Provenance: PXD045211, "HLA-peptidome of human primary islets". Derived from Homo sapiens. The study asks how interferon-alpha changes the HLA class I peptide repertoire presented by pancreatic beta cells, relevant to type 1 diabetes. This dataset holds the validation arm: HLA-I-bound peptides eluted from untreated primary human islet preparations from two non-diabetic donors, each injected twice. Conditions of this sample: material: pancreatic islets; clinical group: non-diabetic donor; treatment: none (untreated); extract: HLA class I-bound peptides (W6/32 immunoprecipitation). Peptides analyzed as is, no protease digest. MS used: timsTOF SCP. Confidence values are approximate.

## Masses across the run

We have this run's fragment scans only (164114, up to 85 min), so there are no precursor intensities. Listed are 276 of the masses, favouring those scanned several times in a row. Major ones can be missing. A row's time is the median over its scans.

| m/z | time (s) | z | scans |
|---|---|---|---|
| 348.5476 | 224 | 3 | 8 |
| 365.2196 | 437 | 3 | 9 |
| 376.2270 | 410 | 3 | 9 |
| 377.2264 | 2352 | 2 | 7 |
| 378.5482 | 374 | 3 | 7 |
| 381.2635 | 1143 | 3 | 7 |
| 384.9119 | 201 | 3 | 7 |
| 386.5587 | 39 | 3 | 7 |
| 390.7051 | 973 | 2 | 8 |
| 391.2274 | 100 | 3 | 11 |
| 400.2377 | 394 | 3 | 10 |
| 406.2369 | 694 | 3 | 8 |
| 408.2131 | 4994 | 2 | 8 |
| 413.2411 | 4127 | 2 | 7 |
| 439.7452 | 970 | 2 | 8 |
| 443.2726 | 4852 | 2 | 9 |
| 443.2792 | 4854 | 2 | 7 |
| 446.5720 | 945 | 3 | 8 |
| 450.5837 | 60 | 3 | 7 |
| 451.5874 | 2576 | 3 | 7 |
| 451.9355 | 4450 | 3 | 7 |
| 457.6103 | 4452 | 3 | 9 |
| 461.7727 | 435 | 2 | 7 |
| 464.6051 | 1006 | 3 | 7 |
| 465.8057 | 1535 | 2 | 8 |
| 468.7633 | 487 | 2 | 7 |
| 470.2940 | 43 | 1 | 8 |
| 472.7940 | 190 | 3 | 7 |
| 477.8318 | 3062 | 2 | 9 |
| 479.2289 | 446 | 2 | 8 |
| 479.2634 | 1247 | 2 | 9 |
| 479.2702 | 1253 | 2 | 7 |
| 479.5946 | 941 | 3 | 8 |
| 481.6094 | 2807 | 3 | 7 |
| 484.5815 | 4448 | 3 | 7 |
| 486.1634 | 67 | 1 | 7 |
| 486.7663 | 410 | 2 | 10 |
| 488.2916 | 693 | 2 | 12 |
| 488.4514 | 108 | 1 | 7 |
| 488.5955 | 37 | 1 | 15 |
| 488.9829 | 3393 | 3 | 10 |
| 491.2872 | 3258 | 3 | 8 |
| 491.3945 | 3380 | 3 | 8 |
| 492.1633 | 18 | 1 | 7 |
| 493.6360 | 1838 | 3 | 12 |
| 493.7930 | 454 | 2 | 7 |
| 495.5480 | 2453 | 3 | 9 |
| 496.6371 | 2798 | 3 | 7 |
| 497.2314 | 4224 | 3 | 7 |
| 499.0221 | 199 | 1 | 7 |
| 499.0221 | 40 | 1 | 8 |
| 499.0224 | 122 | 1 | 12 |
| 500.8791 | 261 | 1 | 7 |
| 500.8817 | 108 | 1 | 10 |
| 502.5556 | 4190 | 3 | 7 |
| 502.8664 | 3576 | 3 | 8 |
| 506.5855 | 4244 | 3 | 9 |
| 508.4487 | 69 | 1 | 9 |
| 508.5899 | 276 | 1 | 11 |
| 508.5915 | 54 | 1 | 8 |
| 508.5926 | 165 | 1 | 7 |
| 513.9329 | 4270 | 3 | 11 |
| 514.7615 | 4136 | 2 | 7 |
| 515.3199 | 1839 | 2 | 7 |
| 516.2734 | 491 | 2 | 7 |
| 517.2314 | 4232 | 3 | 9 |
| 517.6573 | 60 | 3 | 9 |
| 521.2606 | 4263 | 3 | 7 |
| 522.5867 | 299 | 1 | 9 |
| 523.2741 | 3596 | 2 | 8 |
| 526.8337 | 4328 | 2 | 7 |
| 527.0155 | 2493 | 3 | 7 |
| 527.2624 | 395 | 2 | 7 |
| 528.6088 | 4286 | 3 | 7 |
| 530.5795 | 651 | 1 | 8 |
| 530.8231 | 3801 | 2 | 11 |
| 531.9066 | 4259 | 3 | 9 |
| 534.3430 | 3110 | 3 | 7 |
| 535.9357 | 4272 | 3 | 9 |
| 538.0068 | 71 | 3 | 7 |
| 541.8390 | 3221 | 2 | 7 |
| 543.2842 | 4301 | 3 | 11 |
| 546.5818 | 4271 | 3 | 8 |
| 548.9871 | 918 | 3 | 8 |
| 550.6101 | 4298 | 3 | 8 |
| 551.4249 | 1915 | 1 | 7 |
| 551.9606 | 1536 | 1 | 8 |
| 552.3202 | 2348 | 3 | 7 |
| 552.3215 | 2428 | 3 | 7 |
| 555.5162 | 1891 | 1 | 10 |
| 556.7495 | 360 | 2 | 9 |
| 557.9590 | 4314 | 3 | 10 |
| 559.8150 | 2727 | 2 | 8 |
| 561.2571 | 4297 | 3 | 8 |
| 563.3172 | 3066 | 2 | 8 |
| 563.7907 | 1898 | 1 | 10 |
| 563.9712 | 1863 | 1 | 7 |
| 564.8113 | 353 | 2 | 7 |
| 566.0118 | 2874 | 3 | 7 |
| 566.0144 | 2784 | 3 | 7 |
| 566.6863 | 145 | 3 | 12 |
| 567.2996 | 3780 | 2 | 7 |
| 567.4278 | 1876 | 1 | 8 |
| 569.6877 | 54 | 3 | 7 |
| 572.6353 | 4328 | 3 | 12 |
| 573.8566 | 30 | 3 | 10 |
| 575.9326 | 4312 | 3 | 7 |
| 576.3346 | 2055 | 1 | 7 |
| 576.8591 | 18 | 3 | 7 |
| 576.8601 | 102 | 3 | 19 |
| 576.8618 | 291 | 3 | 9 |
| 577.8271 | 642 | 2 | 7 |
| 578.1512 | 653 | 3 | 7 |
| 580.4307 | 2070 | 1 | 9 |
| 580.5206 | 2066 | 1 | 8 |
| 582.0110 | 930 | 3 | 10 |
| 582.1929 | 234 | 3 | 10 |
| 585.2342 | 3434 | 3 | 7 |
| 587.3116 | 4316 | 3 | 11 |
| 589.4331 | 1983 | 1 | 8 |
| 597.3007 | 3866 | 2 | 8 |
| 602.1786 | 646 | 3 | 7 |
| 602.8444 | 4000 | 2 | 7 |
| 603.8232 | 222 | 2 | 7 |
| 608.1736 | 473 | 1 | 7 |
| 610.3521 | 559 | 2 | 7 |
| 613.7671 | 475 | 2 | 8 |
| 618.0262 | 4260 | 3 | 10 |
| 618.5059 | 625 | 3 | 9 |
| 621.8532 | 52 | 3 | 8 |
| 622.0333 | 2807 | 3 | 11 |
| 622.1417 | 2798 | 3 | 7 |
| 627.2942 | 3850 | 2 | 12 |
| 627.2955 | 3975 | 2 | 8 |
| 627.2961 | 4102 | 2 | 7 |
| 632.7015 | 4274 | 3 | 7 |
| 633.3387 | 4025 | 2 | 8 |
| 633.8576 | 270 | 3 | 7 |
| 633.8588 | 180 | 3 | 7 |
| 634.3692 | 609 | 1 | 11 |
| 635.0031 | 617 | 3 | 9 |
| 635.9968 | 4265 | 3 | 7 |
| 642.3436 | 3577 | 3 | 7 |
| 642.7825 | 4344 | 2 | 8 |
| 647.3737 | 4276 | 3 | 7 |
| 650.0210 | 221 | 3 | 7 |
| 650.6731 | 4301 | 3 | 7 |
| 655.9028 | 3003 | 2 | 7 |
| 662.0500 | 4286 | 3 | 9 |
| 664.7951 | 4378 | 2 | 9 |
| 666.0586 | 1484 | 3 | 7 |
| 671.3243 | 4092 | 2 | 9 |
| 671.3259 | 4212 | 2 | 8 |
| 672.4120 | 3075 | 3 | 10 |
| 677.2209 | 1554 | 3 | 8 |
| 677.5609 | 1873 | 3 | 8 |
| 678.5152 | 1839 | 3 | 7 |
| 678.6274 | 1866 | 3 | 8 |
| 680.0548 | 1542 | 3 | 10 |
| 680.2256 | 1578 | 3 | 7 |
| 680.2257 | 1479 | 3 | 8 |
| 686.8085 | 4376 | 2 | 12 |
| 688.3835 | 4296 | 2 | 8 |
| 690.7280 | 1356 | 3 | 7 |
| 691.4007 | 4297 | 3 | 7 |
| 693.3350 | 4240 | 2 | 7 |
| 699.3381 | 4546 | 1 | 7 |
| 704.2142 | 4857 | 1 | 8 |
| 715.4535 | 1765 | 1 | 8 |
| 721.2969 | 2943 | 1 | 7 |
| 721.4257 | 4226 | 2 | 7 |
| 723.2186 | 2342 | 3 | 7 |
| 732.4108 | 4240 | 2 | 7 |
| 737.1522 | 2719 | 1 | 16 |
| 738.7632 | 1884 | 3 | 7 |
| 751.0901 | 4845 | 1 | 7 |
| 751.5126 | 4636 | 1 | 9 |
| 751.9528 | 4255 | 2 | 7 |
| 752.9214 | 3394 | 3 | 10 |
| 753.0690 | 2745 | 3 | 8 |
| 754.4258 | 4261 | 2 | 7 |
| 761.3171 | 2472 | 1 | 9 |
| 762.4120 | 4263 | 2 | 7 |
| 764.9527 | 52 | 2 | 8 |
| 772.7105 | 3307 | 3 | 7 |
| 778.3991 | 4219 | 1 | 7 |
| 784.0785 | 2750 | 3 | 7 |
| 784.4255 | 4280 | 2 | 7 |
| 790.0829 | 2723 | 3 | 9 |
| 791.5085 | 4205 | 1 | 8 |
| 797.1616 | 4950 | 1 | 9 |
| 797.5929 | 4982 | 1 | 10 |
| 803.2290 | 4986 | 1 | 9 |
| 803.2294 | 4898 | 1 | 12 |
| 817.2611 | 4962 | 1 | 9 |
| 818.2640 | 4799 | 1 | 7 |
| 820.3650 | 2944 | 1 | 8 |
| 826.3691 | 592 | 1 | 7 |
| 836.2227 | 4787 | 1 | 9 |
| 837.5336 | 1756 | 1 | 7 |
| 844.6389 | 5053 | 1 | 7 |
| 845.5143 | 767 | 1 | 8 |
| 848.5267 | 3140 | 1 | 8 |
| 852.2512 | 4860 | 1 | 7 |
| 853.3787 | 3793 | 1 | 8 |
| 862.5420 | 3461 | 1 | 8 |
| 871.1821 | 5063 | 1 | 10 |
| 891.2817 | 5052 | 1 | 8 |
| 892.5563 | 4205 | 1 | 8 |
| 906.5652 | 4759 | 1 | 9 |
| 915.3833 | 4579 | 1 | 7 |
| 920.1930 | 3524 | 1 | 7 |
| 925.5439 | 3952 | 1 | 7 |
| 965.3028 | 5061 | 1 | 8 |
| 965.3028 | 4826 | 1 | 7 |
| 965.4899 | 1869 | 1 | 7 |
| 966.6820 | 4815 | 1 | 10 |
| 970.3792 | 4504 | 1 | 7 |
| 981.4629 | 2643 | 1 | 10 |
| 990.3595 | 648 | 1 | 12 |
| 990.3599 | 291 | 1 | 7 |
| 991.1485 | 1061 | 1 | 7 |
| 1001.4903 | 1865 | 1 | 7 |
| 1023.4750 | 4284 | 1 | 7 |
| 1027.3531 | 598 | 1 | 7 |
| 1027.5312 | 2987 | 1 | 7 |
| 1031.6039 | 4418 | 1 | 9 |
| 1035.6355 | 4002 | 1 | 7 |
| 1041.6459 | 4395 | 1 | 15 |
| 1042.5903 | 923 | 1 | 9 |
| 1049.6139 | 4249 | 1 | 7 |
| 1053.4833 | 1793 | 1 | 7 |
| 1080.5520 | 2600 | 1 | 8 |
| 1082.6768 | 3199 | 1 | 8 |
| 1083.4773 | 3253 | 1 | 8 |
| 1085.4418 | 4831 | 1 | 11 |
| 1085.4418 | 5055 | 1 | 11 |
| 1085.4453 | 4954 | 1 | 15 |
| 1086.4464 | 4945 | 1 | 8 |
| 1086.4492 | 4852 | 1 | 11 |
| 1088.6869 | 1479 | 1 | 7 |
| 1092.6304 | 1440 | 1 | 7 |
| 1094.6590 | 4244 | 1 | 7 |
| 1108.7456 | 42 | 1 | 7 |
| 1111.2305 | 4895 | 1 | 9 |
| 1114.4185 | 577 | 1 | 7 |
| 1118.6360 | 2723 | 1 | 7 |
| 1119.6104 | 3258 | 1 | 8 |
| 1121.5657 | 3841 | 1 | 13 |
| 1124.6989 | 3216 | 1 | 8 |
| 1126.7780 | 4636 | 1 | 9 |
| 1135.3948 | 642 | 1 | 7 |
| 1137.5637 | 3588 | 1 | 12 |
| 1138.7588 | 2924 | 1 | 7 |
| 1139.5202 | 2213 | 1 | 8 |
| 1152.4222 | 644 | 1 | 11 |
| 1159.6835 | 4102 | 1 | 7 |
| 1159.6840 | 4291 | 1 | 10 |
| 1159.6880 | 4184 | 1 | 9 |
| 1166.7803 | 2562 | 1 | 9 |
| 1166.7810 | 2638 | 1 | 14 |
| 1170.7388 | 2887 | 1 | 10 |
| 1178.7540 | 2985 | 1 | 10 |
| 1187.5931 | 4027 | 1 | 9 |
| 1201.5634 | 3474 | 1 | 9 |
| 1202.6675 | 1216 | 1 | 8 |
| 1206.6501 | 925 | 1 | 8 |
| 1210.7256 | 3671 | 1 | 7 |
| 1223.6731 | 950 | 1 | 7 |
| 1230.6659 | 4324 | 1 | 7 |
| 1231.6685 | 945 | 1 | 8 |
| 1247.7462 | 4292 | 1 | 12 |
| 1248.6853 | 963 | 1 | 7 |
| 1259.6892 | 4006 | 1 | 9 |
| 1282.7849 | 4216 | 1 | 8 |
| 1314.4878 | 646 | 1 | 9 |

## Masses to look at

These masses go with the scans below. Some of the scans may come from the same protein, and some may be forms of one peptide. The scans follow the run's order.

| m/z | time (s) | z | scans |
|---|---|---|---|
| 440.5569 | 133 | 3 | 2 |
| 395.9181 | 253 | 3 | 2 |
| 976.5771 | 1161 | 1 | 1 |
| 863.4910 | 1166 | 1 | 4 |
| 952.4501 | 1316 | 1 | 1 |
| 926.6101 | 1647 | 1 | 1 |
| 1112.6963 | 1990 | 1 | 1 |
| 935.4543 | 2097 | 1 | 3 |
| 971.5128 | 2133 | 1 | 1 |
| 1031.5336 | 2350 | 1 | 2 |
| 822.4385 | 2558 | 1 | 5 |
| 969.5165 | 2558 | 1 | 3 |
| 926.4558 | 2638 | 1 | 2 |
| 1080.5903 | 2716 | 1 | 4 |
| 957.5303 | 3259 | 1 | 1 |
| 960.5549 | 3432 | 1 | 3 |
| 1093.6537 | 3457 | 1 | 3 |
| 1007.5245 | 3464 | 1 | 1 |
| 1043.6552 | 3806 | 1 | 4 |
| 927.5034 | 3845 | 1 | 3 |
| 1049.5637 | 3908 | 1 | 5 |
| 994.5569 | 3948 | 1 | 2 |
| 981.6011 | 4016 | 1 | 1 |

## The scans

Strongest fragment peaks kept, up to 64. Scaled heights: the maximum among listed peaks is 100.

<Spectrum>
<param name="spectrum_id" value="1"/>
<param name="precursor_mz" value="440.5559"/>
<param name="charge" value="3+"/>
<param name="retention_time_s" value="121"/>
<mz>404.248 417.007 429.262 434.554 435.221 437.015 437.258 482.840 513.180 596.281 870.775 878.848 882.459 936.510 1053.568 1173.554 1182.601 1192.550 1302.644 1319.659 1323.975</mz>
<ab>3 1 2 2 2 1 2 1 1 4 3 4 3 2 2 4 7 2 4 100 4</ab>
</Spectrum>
Annotated peaks:
mz,ion
404.248,y(6)++
1182.601,y(9)
513.180,b(4)
1173.554,b(9)
434.554,precursor-H2O+++
1319.659,precursor
Candidate: HMDEFKRTQK 0.90
Protein: Laminin subunit gamma-2 (LAMC2, Q13753)

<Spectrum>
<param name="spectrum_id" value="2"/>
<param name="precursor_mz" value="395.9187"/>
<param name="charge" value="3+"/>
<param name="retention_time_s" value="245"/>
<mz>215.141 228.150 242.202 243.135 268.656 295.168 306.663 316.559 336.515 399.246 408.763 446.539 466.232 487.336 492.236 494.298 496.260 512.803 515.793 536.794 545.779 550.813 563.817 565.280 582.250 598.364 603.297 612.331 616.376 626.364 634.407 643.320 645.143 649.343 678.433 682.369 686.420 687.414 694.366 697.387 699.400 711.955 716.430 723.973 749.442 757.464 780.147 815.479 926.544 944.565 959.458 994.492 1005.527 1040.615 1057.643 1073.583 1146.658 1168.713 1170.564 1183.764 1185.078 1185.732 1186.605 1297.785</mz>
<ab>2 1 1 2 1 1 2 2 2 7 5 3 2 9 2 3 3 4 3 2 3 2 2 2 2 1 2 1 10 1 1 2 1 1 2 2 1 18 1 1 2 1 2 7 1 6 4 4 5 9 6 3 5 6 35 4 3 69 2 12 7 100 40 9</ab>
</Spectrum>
Annotated peaks:
mz,ion
487.336,y(4)
616.376,y(5)
687.414,y(6)
944.565,y(8)
1057.643,y(9)
699.400,b(6)
926.544,b(8)
598.364,y(5)-H2O
399.246,y(7)-H2O++
1040.615,y(9)-NH3
682.369,b(6)-NH3
1185.732,precursor
Candidate: KLEKAEARLK 0.98
Protein: ATP-binding cassette sub-family F member 3 (ABCF3, Q9NUQ8)

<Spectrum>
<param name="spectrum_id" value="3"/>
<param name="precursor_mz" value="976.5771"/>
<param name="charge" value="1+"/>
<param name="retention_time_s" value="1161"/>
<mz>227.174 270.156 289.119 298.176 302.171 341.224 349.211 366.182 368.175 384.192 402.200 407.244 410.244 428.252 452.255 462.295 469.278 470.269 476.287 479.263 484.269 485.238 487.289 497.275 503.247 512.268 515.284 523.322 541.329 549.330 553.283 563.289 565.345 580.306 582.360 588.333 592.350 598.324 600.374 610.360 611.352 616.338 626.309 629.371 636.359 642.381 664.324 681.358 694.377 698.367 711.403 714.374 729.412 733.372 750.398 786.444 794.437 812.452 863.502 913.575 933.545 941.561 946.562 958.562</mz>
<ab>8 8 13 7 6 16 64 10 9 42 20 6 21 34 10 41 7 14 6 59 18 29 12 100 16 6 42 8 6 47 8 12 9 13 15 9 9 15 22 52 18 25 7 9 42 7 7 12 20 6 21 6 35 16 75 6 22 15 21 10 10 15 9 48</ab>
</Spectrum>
Annotated peaks:
mz,ion
349.211,y(3)
462.295,y(4)
549.330,y(5)
636.359,y(6)
750.398,y(7)
863.502,y(8)
227.174,b(2)
341.224,b(3)
428.252,b(4)
515.284,b(5)
729.412,b(7)
733.372,y(7)-NH3
410.244,b(4)-H2O
497.275,b(5)-H2O
610.360,b(6)-H2O
611.352,b(6)-NH3
711.403,b(7)-H2O
812.452,b(8)-H2O
487.289,a(5)
958.562,precursor-H2O
289.119,internal NSS
302.171,internal SIT
402.200,internal INSS
Candidate: IINSSITTK 0.99
Protein: T-complex protein 1 subunit gamma (CCT3, P49368)

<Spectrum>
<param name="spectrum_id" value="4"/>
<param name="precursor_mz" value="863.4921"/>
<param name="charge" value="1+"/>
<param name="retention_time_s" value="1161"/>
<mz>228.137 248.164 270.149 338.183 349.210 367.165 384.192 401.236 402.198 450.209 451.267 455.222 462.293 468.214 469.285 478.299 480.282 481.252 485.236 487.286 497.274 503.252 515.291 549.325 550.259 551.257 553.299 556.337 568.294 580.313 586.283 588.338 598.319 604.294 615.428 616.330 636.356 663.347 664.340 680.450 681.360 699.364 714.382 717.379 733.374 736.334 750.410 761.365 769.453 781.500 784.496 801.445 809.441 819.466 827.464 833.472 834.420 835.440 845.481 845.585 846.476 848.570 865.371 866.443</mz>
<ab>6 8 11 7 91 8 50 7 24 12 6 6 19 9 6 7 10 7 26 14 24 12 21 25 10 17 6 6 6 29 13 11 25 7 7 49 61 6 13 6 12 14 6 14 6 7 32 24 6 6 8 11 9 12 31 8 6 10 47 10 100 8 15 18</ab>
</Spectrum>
Compared with scan 3, the neutral mass is about 113.08 Da lighter. Shared peaks include that scan's y(3), y(4), y(5), y(6) and y(7). Moved by the same mass: that scan's b(3) to 228.137 (b(2) here), b(5) to 402.198 (b(4) here), b(7) to 616.330 (b(6) here).
Annotated peaks:
mz,ion
248.164,y(2)
349.210,y(3)
462.293,y(4)
549.325,y(5)
636.356,y(6)
750.410,y(7)
228.137,b(2)
402.198,b(4)
515.291,b(5)
616.330,b(6)
717.379,b(7)
733.374,y(7)-NH3
384.192,b(4)-H2O
497.274,b(5)-H2O
598.319,b(6)-H2O
699.364,b(7)-H2O
487.286,a(5)
588.338,a(6)
845.481,precursor-H2O
Candidate: INSSITTK 0.99
Protein: T-complex protein 1 subunit gamma (CCT3, P49368)

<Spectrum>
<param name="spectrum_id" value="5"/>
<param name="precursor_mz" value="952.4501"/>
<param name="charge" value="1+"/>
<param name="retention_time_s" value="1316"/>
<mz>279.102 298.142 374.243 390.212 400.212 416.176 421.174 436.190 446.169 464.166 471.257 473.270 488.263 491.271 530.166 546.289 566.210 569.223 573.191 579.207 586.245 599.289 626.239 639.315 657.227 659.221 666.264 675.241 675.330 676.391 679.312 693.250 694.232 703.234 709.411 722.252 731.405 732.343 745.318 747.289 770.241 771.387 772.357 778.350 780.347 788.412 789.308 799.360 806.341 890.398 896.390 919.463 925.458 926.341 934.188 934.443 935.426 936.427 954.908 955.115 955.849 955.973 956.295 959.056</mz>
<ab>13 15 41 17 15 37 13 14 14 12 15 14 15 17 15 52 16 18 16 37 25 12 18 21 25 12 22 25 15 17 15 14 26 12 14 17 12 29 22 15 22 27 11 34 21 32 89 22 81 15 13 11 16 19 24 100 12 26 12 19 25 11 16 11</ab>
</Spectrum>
Annotated peaks:
mz,ion
374.243,y(3)
546.289,y(5)
675.330,y(6)
732.343,y(7)
464.166,b(5)
579.207,b(6)
693.250,b(7)
806.341,b(8)
471.257,y(4)-H2O
771.387,y(8)-H2O
772.357,y(8)-NH3
446.169,b(5)-H2O
675.241,b(7)-H2O
789.308,b(8)-NH3
436.190,a(5)
934.443,precursor-H2O
935.426,precursor-NH3
Candidate: YGGEGDNLK 0.98
Protein: E3 ubiquitin-protein ligase HECTD3 (HECTD3, Q5T447)

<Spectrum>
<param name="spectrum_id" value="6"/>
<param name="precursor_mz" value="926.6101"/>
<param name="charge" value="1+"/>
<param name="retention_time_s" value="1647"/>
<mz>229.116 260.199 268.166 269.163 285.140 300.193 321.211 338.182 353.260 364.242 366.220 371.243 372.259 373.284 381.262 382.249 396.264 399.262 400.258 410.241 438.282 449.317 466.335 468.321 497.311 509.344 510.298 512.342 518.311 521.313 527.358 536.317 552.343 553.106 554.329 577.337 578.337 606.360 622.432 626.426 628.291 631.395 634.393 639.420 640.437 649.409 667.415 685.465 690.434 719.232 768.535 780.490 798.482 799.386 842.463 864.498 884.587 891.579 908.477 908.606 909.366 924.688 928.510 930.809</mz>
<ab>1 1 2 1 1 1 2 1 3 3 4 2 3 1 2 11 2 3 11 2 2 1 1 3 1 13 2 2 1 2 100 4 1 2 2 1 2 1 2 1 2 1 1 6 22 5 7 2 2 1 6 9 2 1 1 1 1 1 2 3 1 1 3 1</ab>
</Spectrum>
Annotated peaks:
mz,ion
260.199,y(2)
373.284,y(3)
527.358,y(5)
640.437,y(6)
768.535,y(7)
400.258,b(4)
497.311,b(5)
554.329,b(6)
667.415,b(7)
780.490,b(8)
382.249,b(4)-H2O
536.317,b(6)-H2O
649.409,b(7)-H2O
372.259,a(4)
639.420,a(7)
908.606,precursor-H2O
268.166,internal LPG
396.264,internal KLPG
Candidate: GTKLPGLLK 0.99
Protein: ATP-binding cassette sub-family F member 3 (ABCF3, Q9NUQ8)

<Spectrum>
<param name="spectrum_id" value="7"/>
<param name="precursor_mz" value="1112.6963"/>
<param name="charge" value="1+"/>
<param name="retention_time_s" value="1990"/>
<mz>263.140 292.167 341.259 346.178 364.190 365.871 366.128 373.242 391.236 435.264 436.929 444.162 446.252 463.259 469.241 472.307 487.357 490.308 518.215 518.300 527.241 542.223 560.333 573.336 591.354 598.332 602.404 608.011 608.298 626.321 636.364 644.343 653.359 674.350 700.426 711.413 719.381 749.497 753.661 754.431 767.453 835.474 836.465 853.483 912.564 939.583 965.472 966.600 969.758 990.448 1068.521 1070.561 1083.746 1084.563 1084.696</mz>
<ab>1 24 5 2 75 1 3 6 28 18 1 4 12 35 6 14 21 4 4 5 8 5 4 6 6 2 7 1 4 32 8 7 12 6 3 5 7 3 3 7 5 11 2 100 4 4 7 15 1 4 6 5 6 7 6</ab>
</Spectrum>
Annotated peaks:
mz,ion
487.357,y(4)
749.497,y(6)
912.564,y(7)
364.190,b(3)
463.259,b(4)
626.321,b(5)
754.431,b(6)
853.483,b(7)
966.600,b(8)
341.259,y(3)-H2O
608.298,b(5)-H2O
835.474,b(7)-H2O
836.465,b(7)-NH3
435.264,a(4)
598.332,a(5)
263.140,internal YV
292.167,internal YK
391.236,internal VYK
490.308,internal VYKV
Candidate: SIYVYKVLK 0.90
Protein: Histone H2B type 1-J (H2BC11, P06899) (or a close relative)

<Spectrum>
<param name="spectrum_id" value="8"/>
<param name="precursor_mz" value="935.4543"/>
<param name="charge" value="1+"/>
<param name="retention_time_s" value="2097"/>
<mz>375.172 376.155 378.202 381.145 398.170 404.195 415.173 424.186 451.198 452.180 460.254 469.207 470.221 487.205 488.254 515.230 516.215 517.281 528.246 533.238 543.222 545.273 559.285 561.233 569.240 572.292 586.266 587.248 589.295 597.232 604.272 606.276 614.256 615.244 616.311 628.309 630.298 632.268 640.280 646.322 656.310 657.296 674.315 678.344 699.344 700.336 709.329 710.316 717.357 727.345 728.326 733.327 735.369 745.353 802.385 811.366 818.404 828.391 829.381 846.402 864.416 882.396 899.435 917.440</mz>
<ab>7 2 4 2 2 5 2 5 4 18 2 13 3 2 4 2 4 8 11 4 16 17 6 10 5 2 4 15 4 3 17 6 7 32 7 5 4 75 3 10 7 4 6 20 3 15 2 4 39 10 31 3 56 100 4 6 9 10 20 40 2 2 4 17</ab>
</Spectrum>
Annotated peaks:
mz,ion
678.344,y(6)
735.369,y(7)
864.416,y(8)
469.207,b(5)
632.268,b(6)
745.353,b(7)
846.402,b(8)
717.357,y(7)-H2O
451.198,b(5)-H2O
452.180,b(5)-NH3
614.256,b(6)-H2O
615.244,b(6)-NH3
727.345,b(7)-H2O
728.326,b(7)-NH3
828.391,b(8)-H2O
829.381,b(8)-NH3
604.272,a(6)
818.404,a(8)
917.440,precursor-H2O
375.172,internal PNY
378.202,internal YLT
398.170,internal EGPN
488.254,internal PNYL
589.295,internal PNYLT
Candidate: AEGPNYLTA 0.99
Protein: Zinc finger HIT domain-containing protein 1 (ZNHIT1, O43257)

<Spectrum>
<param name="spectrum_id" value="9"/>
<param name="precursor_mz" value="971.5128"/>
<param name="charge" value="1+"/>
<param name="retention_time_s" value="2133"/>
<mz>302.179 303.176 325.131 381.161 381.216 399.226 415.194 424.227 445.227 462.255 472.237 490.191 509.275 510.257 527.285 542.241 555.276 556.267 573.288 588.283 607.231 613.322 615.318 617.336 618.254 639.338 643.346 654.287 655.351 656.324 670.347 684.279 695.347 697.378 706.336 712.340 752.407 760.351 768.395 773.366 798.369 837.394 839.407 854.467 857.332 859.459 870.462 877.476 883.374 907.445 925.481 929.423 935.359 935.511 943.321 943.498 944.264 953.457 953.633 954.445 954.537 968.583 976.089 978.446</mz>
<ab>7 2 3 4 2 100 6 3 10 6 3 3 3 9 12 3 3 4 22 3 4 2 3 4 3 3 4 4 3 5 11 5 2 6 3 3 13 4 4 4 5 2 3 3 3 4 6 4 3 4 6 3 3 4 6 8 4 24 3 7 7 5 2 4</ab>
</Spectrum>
Annotated peaks:
mz,ion
302.179,y(3)
399.226,y(4)
527.285,y(5)
656.324,y(6)
870.462,y(8)
445.227,b(4)
573.288,b(5)
670.347,b(6)
381.216,y(4)-H2O
509.275,y(5)-H2O
510.257,y(5)-NH3
752.407,y(7)-NH3
555.276,b(5)-H2O
556.267,b(5)-NH3
837.394,b(8)-NH3
472.237,internal TLEQ
Candidate: TTLEQPPSV 0.99
Protein: Nuclear factor of activated T-cells, cytoplasmic 1 (NFATC1, O95644)

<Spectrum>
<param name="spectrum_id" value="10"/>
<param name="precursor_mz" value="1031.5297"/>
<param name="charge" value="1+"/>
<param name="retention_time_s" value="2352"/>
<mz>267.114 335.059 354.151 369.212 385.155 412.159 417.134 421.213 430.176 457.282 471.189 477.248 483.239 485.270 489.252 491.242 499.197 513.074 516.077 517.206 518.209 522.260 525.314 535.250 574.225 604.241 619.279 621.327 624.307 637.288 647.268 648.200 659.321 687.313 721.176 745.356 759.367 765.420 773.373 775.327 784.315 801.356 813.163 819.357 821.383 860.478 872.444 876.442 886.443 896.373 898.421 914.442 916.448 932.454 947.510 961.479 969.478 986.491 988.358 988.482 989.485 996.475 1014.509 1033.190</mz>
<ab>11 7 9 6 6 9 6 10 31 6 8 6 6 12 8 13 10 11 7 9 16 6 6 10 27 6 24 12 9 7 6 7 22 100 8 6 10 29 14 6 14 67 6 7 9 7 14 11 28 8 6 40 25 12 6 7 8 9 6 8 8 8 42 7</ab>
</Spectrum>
Annotated peaks:
mz,ion
765.420,y(7)
267.114,b(2)
430.176,b(3)
517.206,b(4)
574.225,b(5)
687.313,b(6)
801.356,b(7)
914.442,b(8)
876.442,y(8)-H2O
499.197,b(4)-H2O
659.321,a(6)
773.373,a(7)
886.443,a(8)
421.213,internal YSGL
Candidate: HEYSGLNIV 0.99
Protein: UBX domain-containing protein 2B (UBXN2B, Q14CS0)

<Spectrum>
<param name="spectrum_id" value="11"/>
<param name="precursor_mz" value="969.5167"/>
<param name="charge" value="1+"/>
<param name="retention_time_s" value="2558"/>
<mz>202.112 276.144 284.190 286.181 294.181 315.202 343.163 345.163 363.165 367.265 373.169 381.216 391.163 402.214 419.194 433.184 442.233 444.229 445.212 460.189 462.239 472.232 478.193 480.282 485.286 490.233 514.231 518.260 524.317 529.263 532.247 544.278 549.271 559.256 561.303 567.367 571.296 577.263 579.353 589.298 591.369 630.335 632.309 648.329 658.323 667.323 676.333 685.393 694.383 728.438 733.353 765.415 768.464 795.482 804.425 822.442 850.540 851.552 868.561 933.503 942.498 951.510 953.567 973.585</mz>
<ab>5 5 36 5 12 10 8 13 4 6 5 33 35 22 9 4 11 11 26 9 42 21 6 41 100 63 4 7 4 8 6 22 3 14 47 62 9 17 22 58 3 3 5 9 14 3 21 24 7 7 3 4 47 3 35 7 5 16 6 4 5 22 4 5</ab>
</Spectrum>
Annotated peaks:
mz,ion
294.181,y(2)
381.216,y(3)
480.282,y(4)
579.353,y(5)
694.383,y(6)
765.415,y(7)
822.442,y(8)
391.163,b(4)
490.233,b(5)
589.298,b(6)
676.333,b(7)
804.425,b(8)
472.232,b(5)-H2O
571.296,b(6)-H2O
658.323,b(7)-H2O
363.165,a(4)
462.239,a(5)
561.303,a(6)
648.329,a(7)
951.510,precursor-H2O
286.181,internal VVS
315.202,internal VSK
343.163,internal GADV
Candidate: FGADVVSKF 0.99
Protein: Serine/threonine-protein phosphatase PP1-beta catalytic subunit (PPP1CB, P62140)

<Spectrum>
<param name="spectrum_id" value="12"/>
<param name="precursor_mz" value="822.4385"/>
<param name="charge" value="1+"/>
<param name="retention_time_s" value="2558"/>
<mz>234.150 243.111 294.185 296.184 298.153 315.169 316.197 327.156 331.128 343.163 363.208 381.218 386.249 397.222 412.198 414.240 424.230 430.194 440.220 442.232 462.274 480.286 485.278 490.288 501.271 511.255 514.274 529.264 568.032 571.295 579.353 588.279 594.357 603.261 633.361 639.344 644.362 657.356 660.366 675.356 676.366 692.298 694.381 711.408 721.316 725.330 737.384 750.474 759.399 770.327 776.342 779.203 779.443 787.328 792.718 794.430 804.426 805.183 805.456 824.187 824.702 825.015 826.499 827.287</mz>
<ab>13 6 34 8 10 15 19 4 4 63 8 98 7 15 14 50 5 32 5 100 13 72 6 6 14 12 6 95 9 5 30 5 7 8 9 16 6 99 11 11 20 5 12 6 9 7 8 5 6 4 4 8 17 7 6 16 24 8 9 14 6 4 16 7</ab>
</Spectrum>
Relative to scan 11, this peptide measures about 147.08 Da lighter. The peaks in common include scan 11's y(2), y(3), y(4), y(5) and y(6). Moved by the same mass: that scan's b(5) to 343.163 (b(4) here), b(7) to 529.264 (b(6) here), b(8) to 657.356 (b(7) here).
Annotated peaks:
mz,ion
294.185,y(2)
381.218,y(3)
480.286,y(4)
579.353,y(5)
694.381,y(6)
343.163,b(4)
442.232,b(5)
529.264,b(6)
657.356,b(7)
363.208,y(3)-H2O
462.274,y(4)-H2O
676.366,y(6)-H2O
511.255,b(6)-H2O
639.344,b(7)-H2O
315.169,a(4)
414.240,a(5)
501.271,a(6)
804.426,precursor-H2O
Candidate: GADVVSKF 0.99
Protein: Serine/threonine-protein phosphatase PP1-beta catalytic subunit (PPP1CB, P62140)

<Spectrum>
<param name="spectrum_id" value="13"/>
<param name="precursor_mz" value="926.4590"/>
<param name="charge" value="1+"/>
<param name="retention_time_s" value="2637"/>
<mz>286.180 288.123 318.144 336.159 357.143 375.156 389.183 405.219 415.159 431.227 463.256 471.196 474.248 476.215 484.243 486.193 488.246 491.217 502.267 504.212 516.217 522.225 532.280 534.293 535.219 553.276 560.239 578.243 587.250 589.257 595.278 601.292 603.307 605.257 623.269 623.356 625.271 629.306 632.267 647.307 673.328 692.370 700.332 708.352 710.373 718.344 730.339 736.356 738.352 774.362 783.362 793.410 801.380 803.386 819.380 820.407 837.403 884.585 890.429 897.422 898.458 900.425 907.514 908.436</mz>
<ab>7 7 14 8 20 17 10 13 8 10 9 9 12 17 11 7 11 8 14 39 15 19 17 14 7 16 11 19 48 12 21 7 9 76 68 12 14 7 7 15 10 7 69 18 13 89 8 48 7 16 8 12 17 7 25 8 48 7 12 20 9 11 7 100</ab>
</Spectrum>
Annotated peaks:
mz,ion
710.373,y(7)
288.123,b(3)
375.156,b(4)
522.225,b(5)
623.269,b(6)
736.356,b(7)
837.403,b(8)
286.180,y(3)-H2O
534.293,y(5)-H2O
692.370,y(7)-H2O
357.143,b(4)-H2O
504.212,b(5)-H2O
605.257,b(6)-H2O
718.344,b(7)-H2O
819.380,b(8)-H2O
595.278,a(6)
708.352,a(7)
908.436,precursor-H2O
318.144,internal SFT-H2O
336.159,internal SFT
463.256,internal FTLT
Candidate: SEASFTLTA 0.99
Protein: A-kinase anchor protein 12 (AKAP12, Q02952)

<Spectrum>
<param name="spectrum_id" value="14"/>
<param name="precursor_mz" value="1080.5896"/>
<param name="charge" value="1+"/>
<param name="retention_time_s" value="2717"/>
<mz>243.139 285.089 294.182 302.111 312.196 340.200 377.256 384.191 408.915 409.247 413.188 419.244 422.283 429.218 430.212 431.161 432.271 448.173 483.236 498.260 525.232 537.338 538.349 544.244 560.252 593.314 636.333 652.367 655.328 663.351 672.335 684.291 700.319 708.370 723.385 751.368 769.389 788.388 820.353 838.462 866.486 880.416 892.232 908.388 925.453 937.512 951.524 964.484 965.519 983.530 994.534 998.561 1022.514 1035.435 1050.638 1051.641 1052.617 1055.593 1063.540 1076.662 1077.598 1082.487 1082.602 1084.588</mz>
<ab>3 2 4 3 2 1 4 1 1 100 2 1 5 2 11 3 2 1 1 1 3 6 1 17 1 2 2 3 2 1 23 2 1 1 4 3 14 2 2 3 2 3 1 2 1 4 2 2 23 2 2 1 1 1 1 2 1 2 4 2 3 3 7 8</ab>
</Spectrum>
Annotated peaks:
mz,ion
312.196,y(3)
409.247,y(4)
537.338,y(5)
652.367,y(6)
838.462,y(7)
243.139,b(2)
429.218,b(3)
544.244,b(4)
672.335,b(5)
769.389,b(6)
965.519,b(8)
294.182,y(3)-H2O
655.328,b(5)-NH3
751.368,b(6)-H2O
937.512,a(8)
1063.540,precursor-NH3
302.111,internal WD
422.283,internal KPPV
430.212,internal WDK
431.161,internal EWD
538.349,y(5) M+1
Candidate: IEWDKPPVP 0.99
Protein: E3 ubiquitin-protein ligase SH3RF1 (SH3RF1, Q7Z6J0)

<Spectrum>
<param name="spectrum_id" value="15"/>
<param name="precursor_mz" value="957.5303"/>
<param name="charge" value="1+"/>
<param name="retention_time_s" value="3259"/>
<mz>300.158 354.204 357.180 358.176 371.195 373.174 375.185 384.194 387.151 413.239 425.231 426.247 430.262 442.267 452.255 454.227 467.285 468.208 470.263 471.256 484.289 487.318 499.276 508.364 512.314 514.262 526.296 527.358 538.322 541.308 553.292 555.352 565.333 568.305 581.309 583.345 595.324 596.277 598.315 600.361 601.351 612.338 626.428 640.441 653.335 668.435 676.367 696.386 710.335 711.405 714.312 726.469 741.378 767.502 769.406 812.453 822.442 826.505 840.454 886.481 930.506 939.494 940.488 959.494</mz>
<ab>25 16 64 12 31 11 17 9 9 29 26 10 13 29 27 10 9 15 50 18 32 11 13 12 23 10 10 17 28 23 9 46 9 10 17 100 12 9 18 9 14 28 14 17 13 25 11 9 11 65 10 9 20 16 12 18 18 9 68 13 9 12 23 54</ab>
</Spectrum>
Annotated peaks:
mz,ion
375.185,y(3)
601.351,y(5)
886.481,y(8)
357.180,b(4)
470.263,b(5)
583.345,b(6)
711.405,b(7)
840.454,b(8)
471.256,y(4)-NH3
769.406,y(7)-H2O
452.255,b(5)-H2O
565.333,b(6)-H2O
822.442,b(8)-H2O
442.267,a(5)
555.352,a(6)
812.453,a(8)
939.494,precursor-H2O
940.488,precursor-NH3
300.158,internal GEL
371.195,internal LQE
413.239,internal GELL
Candidate: AVGELLQEV 0.99
Protein: ATP-binding cassette sub-family F member 3 (ABCF3, Q9NUQ8)

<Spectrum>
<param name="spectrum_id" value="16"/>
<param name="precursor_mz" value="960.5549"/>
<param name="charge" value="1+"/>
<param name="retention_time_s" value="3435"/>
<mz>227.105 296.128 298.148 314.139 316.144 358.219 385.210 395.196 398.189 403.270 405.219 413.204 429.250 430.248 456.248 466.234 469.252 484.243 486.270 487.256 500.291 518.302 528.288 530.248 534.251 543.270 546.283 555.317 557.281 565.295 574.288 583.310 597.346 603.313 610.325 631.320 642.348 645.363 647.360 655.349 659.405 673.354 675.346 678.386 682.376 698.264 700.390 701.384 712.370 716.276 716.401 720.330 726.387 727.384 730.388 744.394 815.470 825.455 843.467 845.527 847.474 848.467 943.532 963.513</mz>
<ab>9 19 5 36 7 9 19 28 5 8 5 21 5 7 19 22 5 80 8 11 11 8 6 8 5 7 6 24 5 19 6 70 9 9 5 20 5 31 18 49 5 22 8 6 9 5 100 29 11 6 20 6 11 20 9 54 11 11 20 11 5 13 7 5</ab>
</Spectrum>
Annotated peaks:
mz,ion
700.390,y(7)
358.219,b(3)
487.256,b(4)
574.288,b(5)
673.354,b(6)
744.394,b(7)
843.467,b(8)
682.376,y(7)-H2O
469.252,b(4)-H2O
655.349,b(6)-H2O
726.387,b(7)-H2O
825.455,b(8)-H2O
645.363,a(6)
716.401,a(7)
815.470,a(8)
943.532,precursor-NH3
296.128,internal PES-H2O
314.139,internal PES
413.204,internal PESV
484.243,internal PESVA
583.310,internal PESVAV
701.384,y(7) M+1
Candidate: FLPESVAVV 0.99
Protein: Sodium/hydrogen exchanger 8 (SLC9A8, Q9Y2E8)

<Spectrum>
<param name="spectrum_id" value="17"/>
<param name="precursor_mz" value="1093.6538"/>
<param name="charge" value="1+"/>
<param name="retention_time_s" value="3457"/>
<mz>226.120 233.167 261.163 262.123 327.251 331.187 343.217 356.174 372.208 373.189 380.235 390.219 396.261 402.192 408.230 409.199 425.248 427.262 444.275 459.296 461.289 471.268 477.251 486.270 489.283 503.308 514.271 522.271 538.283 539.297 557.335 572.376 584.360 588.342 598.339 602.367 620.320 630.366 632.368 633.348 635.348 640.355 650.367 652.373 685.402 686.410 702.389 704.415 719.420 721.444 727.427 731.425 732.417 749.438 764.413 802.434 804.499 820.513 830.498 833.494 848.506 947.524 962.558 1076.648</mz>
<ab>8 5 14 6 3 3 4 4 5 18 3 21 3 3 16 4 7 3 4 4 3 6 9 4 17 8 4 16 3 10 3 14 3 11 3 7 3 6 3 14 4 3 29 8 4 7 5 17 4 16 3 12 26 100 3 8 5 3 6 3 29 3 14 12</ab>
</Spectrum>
Annotated peaks:
mz,ion
444.275,y(4)
572.376,y(5)
686.410,y(6)
833.494,y(7)
261.163,b(2)
408.230,b(3)
522.271,b(4)
650.367,b(5)
749.438,b(6)
848.506,b(7)
962.558,b(8)
427.262,y(4)-NH3
632.368,b(5)-H2O
633.348,b(5)-NH3
731.425,b(6)-H2O
732.417,b(6)-NH3
830.498,b(7)-H2O
233.167,a(2)
380.235,a(3)
721.444,a(6)
820.513,a(7)
262.123,internal FN
390.219,internal FNK
489.283,internal FNKV
Candidate: FLFNKVVNL 0.99
Protein: Protein yippee-like 5 (YPEL5, P62699)

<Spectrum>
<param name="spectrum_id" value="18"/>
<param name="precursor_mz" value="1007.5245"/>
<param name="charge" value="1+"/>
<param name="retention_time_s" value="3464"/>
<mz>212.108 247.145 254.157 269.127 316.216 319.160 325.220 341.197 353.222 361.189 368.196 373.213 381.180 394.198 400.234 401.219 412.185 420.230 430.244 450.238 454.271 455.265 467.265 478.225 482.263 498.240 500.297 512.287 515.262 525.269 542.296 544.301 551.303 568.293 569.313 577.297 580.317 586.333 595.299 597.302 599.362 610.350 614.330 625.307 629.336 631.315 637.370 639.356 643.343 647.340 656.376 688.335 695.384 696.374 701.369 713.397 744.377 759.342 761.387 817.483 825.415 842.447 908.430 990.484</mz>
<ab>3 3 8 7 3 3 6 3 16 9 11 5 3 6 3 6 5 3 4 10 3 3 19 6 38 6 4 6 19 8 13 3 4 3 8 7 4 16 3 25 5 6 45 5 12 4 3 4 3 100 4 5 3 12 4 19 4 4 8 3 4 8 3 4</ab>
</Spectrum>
Annotated peaks:
mz,ion
394.198,y(3)
647.340,y(6)
761.387,y(7)
247.145,b(2)
361.189,b(3)
515.262,b(5)
614.330,b(6)
713.397,b(7)
842.447,b(8)
629.336,y(6)-H2O
498.240,b(5)-NH3
597.302,b(6)-NH3
695.384,b(7)-H2O
696.374,b(7)-NH3
825.415,b(8)-NH3
586.333,a(6)
990.484,precursor-NH3
269.127,internal NPG
353.222,internal PGVV
368.196,internal VNPG
482.263,internal PGVVE
Candidate: FVNPGVVEF 0.99
Protein: Tetratricopeptide repeat protein 14 (TTC14, Q96N46)

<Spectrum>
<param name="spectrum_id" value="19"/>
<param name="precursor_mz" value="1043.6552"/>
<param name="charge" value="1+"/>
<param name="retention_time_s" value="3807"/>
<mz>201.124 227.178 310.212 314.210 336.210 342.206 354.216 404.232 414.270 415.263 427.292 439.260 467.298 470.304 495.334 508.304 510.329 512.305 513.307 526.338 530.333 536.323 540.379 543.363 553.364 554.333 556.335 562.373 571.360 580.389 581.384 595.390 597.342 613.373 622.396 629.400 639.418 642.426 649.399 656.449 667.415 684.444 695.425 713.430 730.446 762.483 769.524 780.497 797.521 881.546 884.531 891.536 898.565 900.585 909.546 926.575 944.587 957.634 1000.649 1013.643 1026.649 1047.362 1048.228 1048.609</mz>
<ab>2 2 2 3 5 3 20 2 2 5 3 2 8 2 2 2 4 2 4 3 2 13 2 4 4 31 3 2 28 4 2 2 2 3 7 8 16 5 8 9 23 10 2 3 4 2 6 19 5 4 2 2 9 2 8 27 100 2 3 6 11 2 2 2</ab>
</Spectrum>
Annotated peaks:
mz,ion
629.400,y(5)
730.446,y(6)
201.124,b(2)
314.210,b(3)
415.263,b(4)
571.360,b(5)
684.444,b(6)
797.521,b(7)
926.575,b(8)
342.206,y(3)-H2O
713.430,y(6)-NH3
554.333,b(5)-NH3
667.415,b(6)-NH3
780.497,b(7)-NH3
909.546,b(8)-NH3
543.363,a(5)
656.449,a(6)
769.524,a(7)
898.565,a(8)
Candidate: SLITRLLEV 0.99
Protein: Serine/threonine-protein phosphatase PP1-beta catalytic subunit (PPP1CB, P62140)

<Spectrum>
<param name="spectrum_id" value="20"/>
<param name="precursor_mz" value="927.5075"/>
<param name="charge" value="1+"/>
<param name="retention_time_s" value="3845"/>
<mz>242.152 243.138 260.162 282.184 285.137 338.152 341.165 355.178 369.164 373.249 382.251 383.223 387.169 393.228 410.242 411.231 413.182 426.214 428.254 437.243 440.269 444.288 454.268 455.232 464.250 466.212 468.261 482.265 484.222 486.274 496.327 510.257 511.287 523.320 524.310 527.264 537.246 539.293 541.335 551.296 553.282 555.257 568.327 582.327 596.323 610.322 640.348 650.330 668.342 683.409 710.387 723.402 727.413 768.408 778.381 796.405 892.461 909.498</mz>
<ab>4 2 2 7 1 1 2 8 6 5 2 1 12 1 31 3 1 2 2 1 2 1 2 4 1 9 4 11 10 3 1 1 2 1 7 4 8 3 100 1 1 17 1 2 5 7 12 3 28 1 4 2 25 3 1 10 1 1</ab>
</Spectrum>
Annotated peaks:
mz,ion
260.162,y(2)
373.249,y(3)
444.288,y(4)
541.335,y(5)
727.413,y(6)
387.169,b(3)
484.222,b(4)
555.257,b(5)
668.342,b(6)
796.405,b(7)
242.152,y(2)-H2O
524.310,y(5)-NH3
710.387,y(6)-NH3
466.212,b(4)-H2O
537.246,b(5)-H2O
650.330,b(6)-H2O
778.381,b(7)-H2O
527.264,a(5)
640.348,a(6)
768.408,a(7)
909.498,precursor-H2O
282.184,internal PAL
355.178,internal AWP
410.242,internal PALQ
426.214,internal AWPA
468.261,internal WPAL
Candidate: EAWPALQI 0.99
Protein: Pre-rRNA-processing protein TSR2 homolog (TSR2, Q969E8)

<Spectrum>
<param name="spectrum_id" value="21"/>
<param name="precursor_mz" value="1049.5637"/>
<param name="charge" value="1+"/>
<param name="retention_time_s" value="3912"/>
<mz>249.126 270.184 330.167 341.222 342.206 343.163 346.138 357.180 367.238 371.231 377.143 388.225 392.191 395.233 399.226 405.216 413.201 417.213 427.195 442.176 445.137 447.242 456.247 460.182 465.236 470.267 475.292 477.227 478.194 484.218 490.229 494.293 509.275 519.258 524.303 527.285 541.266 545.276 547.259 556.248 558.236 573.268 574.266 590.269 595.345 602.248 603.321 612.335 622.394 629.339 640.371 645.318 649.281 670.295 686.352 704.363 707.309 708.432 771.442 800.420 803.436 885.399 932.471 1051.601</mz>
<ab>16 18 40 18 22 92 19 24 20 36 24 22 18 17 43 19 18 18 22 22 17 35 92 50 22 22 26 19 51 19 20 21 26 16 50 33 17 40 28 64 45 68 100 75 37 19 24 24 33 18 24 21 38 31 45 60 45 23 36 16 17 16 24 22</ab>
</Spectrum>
Annotated peaks:
mz,ion
447.242,y(4)
341.222,b(3)
456.247,b(4)
603.321,b(5)
704.363,b(6)
932.471,b(8)
686.352,b(6)-H2O
800.420,b(7)-NH3
Candidate: ILNDFTLDV 0.99
Protein: Uridine 5'-monophosphate synthase (UMPS, P11172)

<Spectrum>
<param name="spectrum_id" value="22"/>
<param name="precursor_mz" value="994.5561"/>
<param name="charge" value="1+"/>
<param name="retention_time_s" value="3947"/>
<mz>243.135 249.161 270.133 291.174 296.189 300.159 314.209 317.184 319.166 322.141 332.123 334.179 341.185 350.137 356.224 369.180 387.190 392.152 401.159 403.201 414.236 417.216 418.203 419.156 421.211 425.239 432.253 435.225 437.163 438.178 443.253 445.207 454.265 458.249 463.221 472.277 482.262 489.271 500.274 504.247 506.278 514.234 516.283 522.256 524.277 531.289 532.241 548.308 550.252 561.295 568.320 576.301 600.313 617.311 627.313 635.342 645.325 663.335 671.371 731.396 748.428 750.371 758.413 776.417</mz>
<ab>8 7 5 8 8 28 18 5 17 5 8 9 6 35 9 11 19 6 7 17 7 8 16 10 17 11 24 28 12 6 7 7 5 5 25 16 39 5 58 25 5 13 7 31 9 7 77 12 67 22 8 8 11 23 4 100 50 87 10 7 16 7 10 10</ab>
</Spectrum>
Annotated peaks:
mz,ion
314.209,b(3)
443.253,b(4)
500.274,b(5)
663.335,b(6)
776.417,b(7)
425.239,b(4)-H2O
482.262,b(5)-H2O
645.325,b(6)-H2O
758.413,b(7)-H2O
472.277,a(5)
635.342,a(6)
748.428,a(7)
300.159,internal IEG
332.123,internal EGY-H2O
334.179,internal GYI
350.137,internal EGY
356.224,internal LIE
421.211,internal GYIS
463.221,internal IEGY
Candidate: SLIEGYISI 0.50; SLIEGYISL 0.50
Leucine and isoleucine cannot be told apart here.
Protein: Cytosolic arginine sensor for mTORC1 subunit 1 (CASTOR1, Q8WTX7) (or a close relative)

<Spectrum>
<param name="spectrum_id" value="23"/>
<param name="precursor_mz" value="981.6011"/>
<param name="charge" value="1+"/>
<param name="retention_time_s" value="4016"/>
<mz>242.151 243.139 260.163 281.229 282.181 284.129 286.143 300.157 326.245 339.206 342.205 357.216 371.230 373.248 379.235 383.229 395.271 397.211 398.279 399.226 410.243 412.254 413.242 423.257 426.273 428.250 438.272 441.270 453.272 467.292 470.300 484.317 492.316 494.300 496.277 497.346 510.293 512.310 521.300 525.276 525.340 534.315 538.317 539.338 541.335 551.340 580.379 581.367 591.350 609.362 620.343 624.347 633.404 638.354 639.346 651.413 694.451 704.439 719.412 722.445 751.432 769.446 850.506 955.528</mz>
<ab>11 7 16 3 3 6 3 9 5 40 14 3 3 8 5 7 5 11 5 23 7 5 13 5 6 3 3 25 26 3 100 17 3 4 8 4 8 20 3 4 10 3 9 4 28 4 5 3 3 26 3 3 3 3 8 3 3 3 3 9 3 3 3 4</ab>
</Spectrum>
Annotated peaks:
mz,ion
260.163,y(2)
373.248,y(3)
470.300,y(4)
541.335,y(5)
769.446,y(7)
326.245,b(3)
441.270,b(4)
512.310,b(5)
609.362,b(6)
722.445,b(7)
850.506,b(8)
242.151,y(2)-H2O
453.272,y(4)-NH3
638.354,y(6)-H2O
639.346,y(6)-NH3
751.432,y(7)-H2O
423.257,b(4)-H2O
494.300,b(5)-H2O
591.350,b(6)-H2O
704.439,b(7)-H2O
484.317,a(5)
581.367,a(6)
694.451,a(7)
282.181,internal API
284.129,internal DAP
300.157,internal LDA
339.206,internal PIQ
342.205,internal LLD
397.211,internal LDAP
410.243,internal APIQ
413.242,internal LLDA
Candidate: VLLDAPIQL 0.99
Protein: ATP-binding cassette sub-family F member 3 (ABCF3, Q9NUQ8)

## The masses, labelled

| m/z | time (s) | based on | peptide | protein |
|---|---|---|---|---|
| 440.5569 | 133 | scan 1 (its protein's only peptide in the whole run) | HMDEFKRTQK | LAMC2 (rests on one peptide) |
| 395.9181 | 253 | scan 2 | KLEKAEARLK | ABCF3 |
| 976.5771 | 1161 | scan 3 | IINSSITTK | CCT3 |
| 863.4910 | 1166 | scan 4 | INSSITTK | CCT3 |
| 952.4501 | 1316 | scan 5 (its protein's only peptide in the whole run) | YGGEGDNLK | HECTD3 (rests on one peptide) |
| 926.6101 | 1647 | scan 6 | GTKLPGLLK | ABCF3 |
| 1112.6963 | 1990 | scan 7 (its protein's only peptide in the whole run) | SIYVYKVLK | H2BC11 (or a close relative) (rests on one peptide) |
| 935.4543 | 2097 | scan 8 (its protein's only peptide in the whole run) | AEGPNYLTA | ZNHIT1 (rests on one peptide) |
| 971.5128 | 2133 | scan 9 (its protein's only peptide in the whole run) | TTLEQPPSV | NFATC1 (rests on one peptide) |
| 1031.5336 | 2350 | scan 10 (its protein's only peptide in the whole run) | HEYSGLNIV | UBXN2B (rests on one peptide) |
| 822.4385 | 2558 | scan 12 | GADVVSKF | PPP1CB |
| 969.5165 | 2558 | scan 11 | FGADVVSKF | PPP1CB |
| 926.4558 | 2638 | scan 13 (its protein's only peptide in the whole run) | SEASFTLTA | AKAP12 (rests on one peptide) |
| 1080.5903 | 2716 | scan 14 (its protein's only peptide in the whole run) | IEWDKPPVP | SH3RF1 (rests on one peptide) |
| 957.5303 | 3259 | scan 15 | AVGELLQEV | ABCF3 |
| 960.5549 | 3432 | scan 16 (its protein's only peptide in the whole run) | FLPESVAVV | SLC9A8 (rests on one peptide) |
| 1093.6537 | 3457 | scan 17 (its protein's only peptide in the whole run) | FLFNKVVNL | YPEL5 (rests on one peptide) |
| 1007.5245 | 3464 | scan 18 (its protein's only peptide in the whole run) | FVNPGVVEF | TTC14 (rests on one peptide) |
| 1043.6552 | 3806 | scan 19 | SLITRLLEV | PPP1CB |
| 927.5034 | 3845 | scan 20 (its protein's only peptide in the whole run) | EAWPALQI | TSR2 (rests on one peptide) |
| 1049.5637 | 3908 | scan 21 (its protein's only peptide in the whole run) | ILNDFTLDV | UMPS (rests on one peptide) |
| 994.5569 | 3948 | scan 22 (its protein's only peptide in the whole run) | SLIEGYISI (I or L uncertain) | CASTOR1 (or a close relative) (rests on one peptide) |
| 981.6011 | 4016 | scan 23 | VLLDAPIQL | ABCF3 |

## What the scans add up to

- Scans 2, 6, 15 and 23: 4 peptides of ATP-binding cassette sub-family F member 3 (ABCF3, Q9NUQ8). These scans cover residues 43-51, 85-93, 103-111 and 122-131 of its 709 residues.
- Scans 3 and 4: 2 peptides of T-complex protein 1 subunit gamma (CCT3, P49368). These scans cover residues 155-163 of its 545 residues.
- Scans 11, 12 and 19: 3 peptides of Serine/threonine-protein phosphatase PP1-beta catalytic subunit (PPP1CB, P62140). These scans cover residues 10-18 and 226-234 of its 327 residues.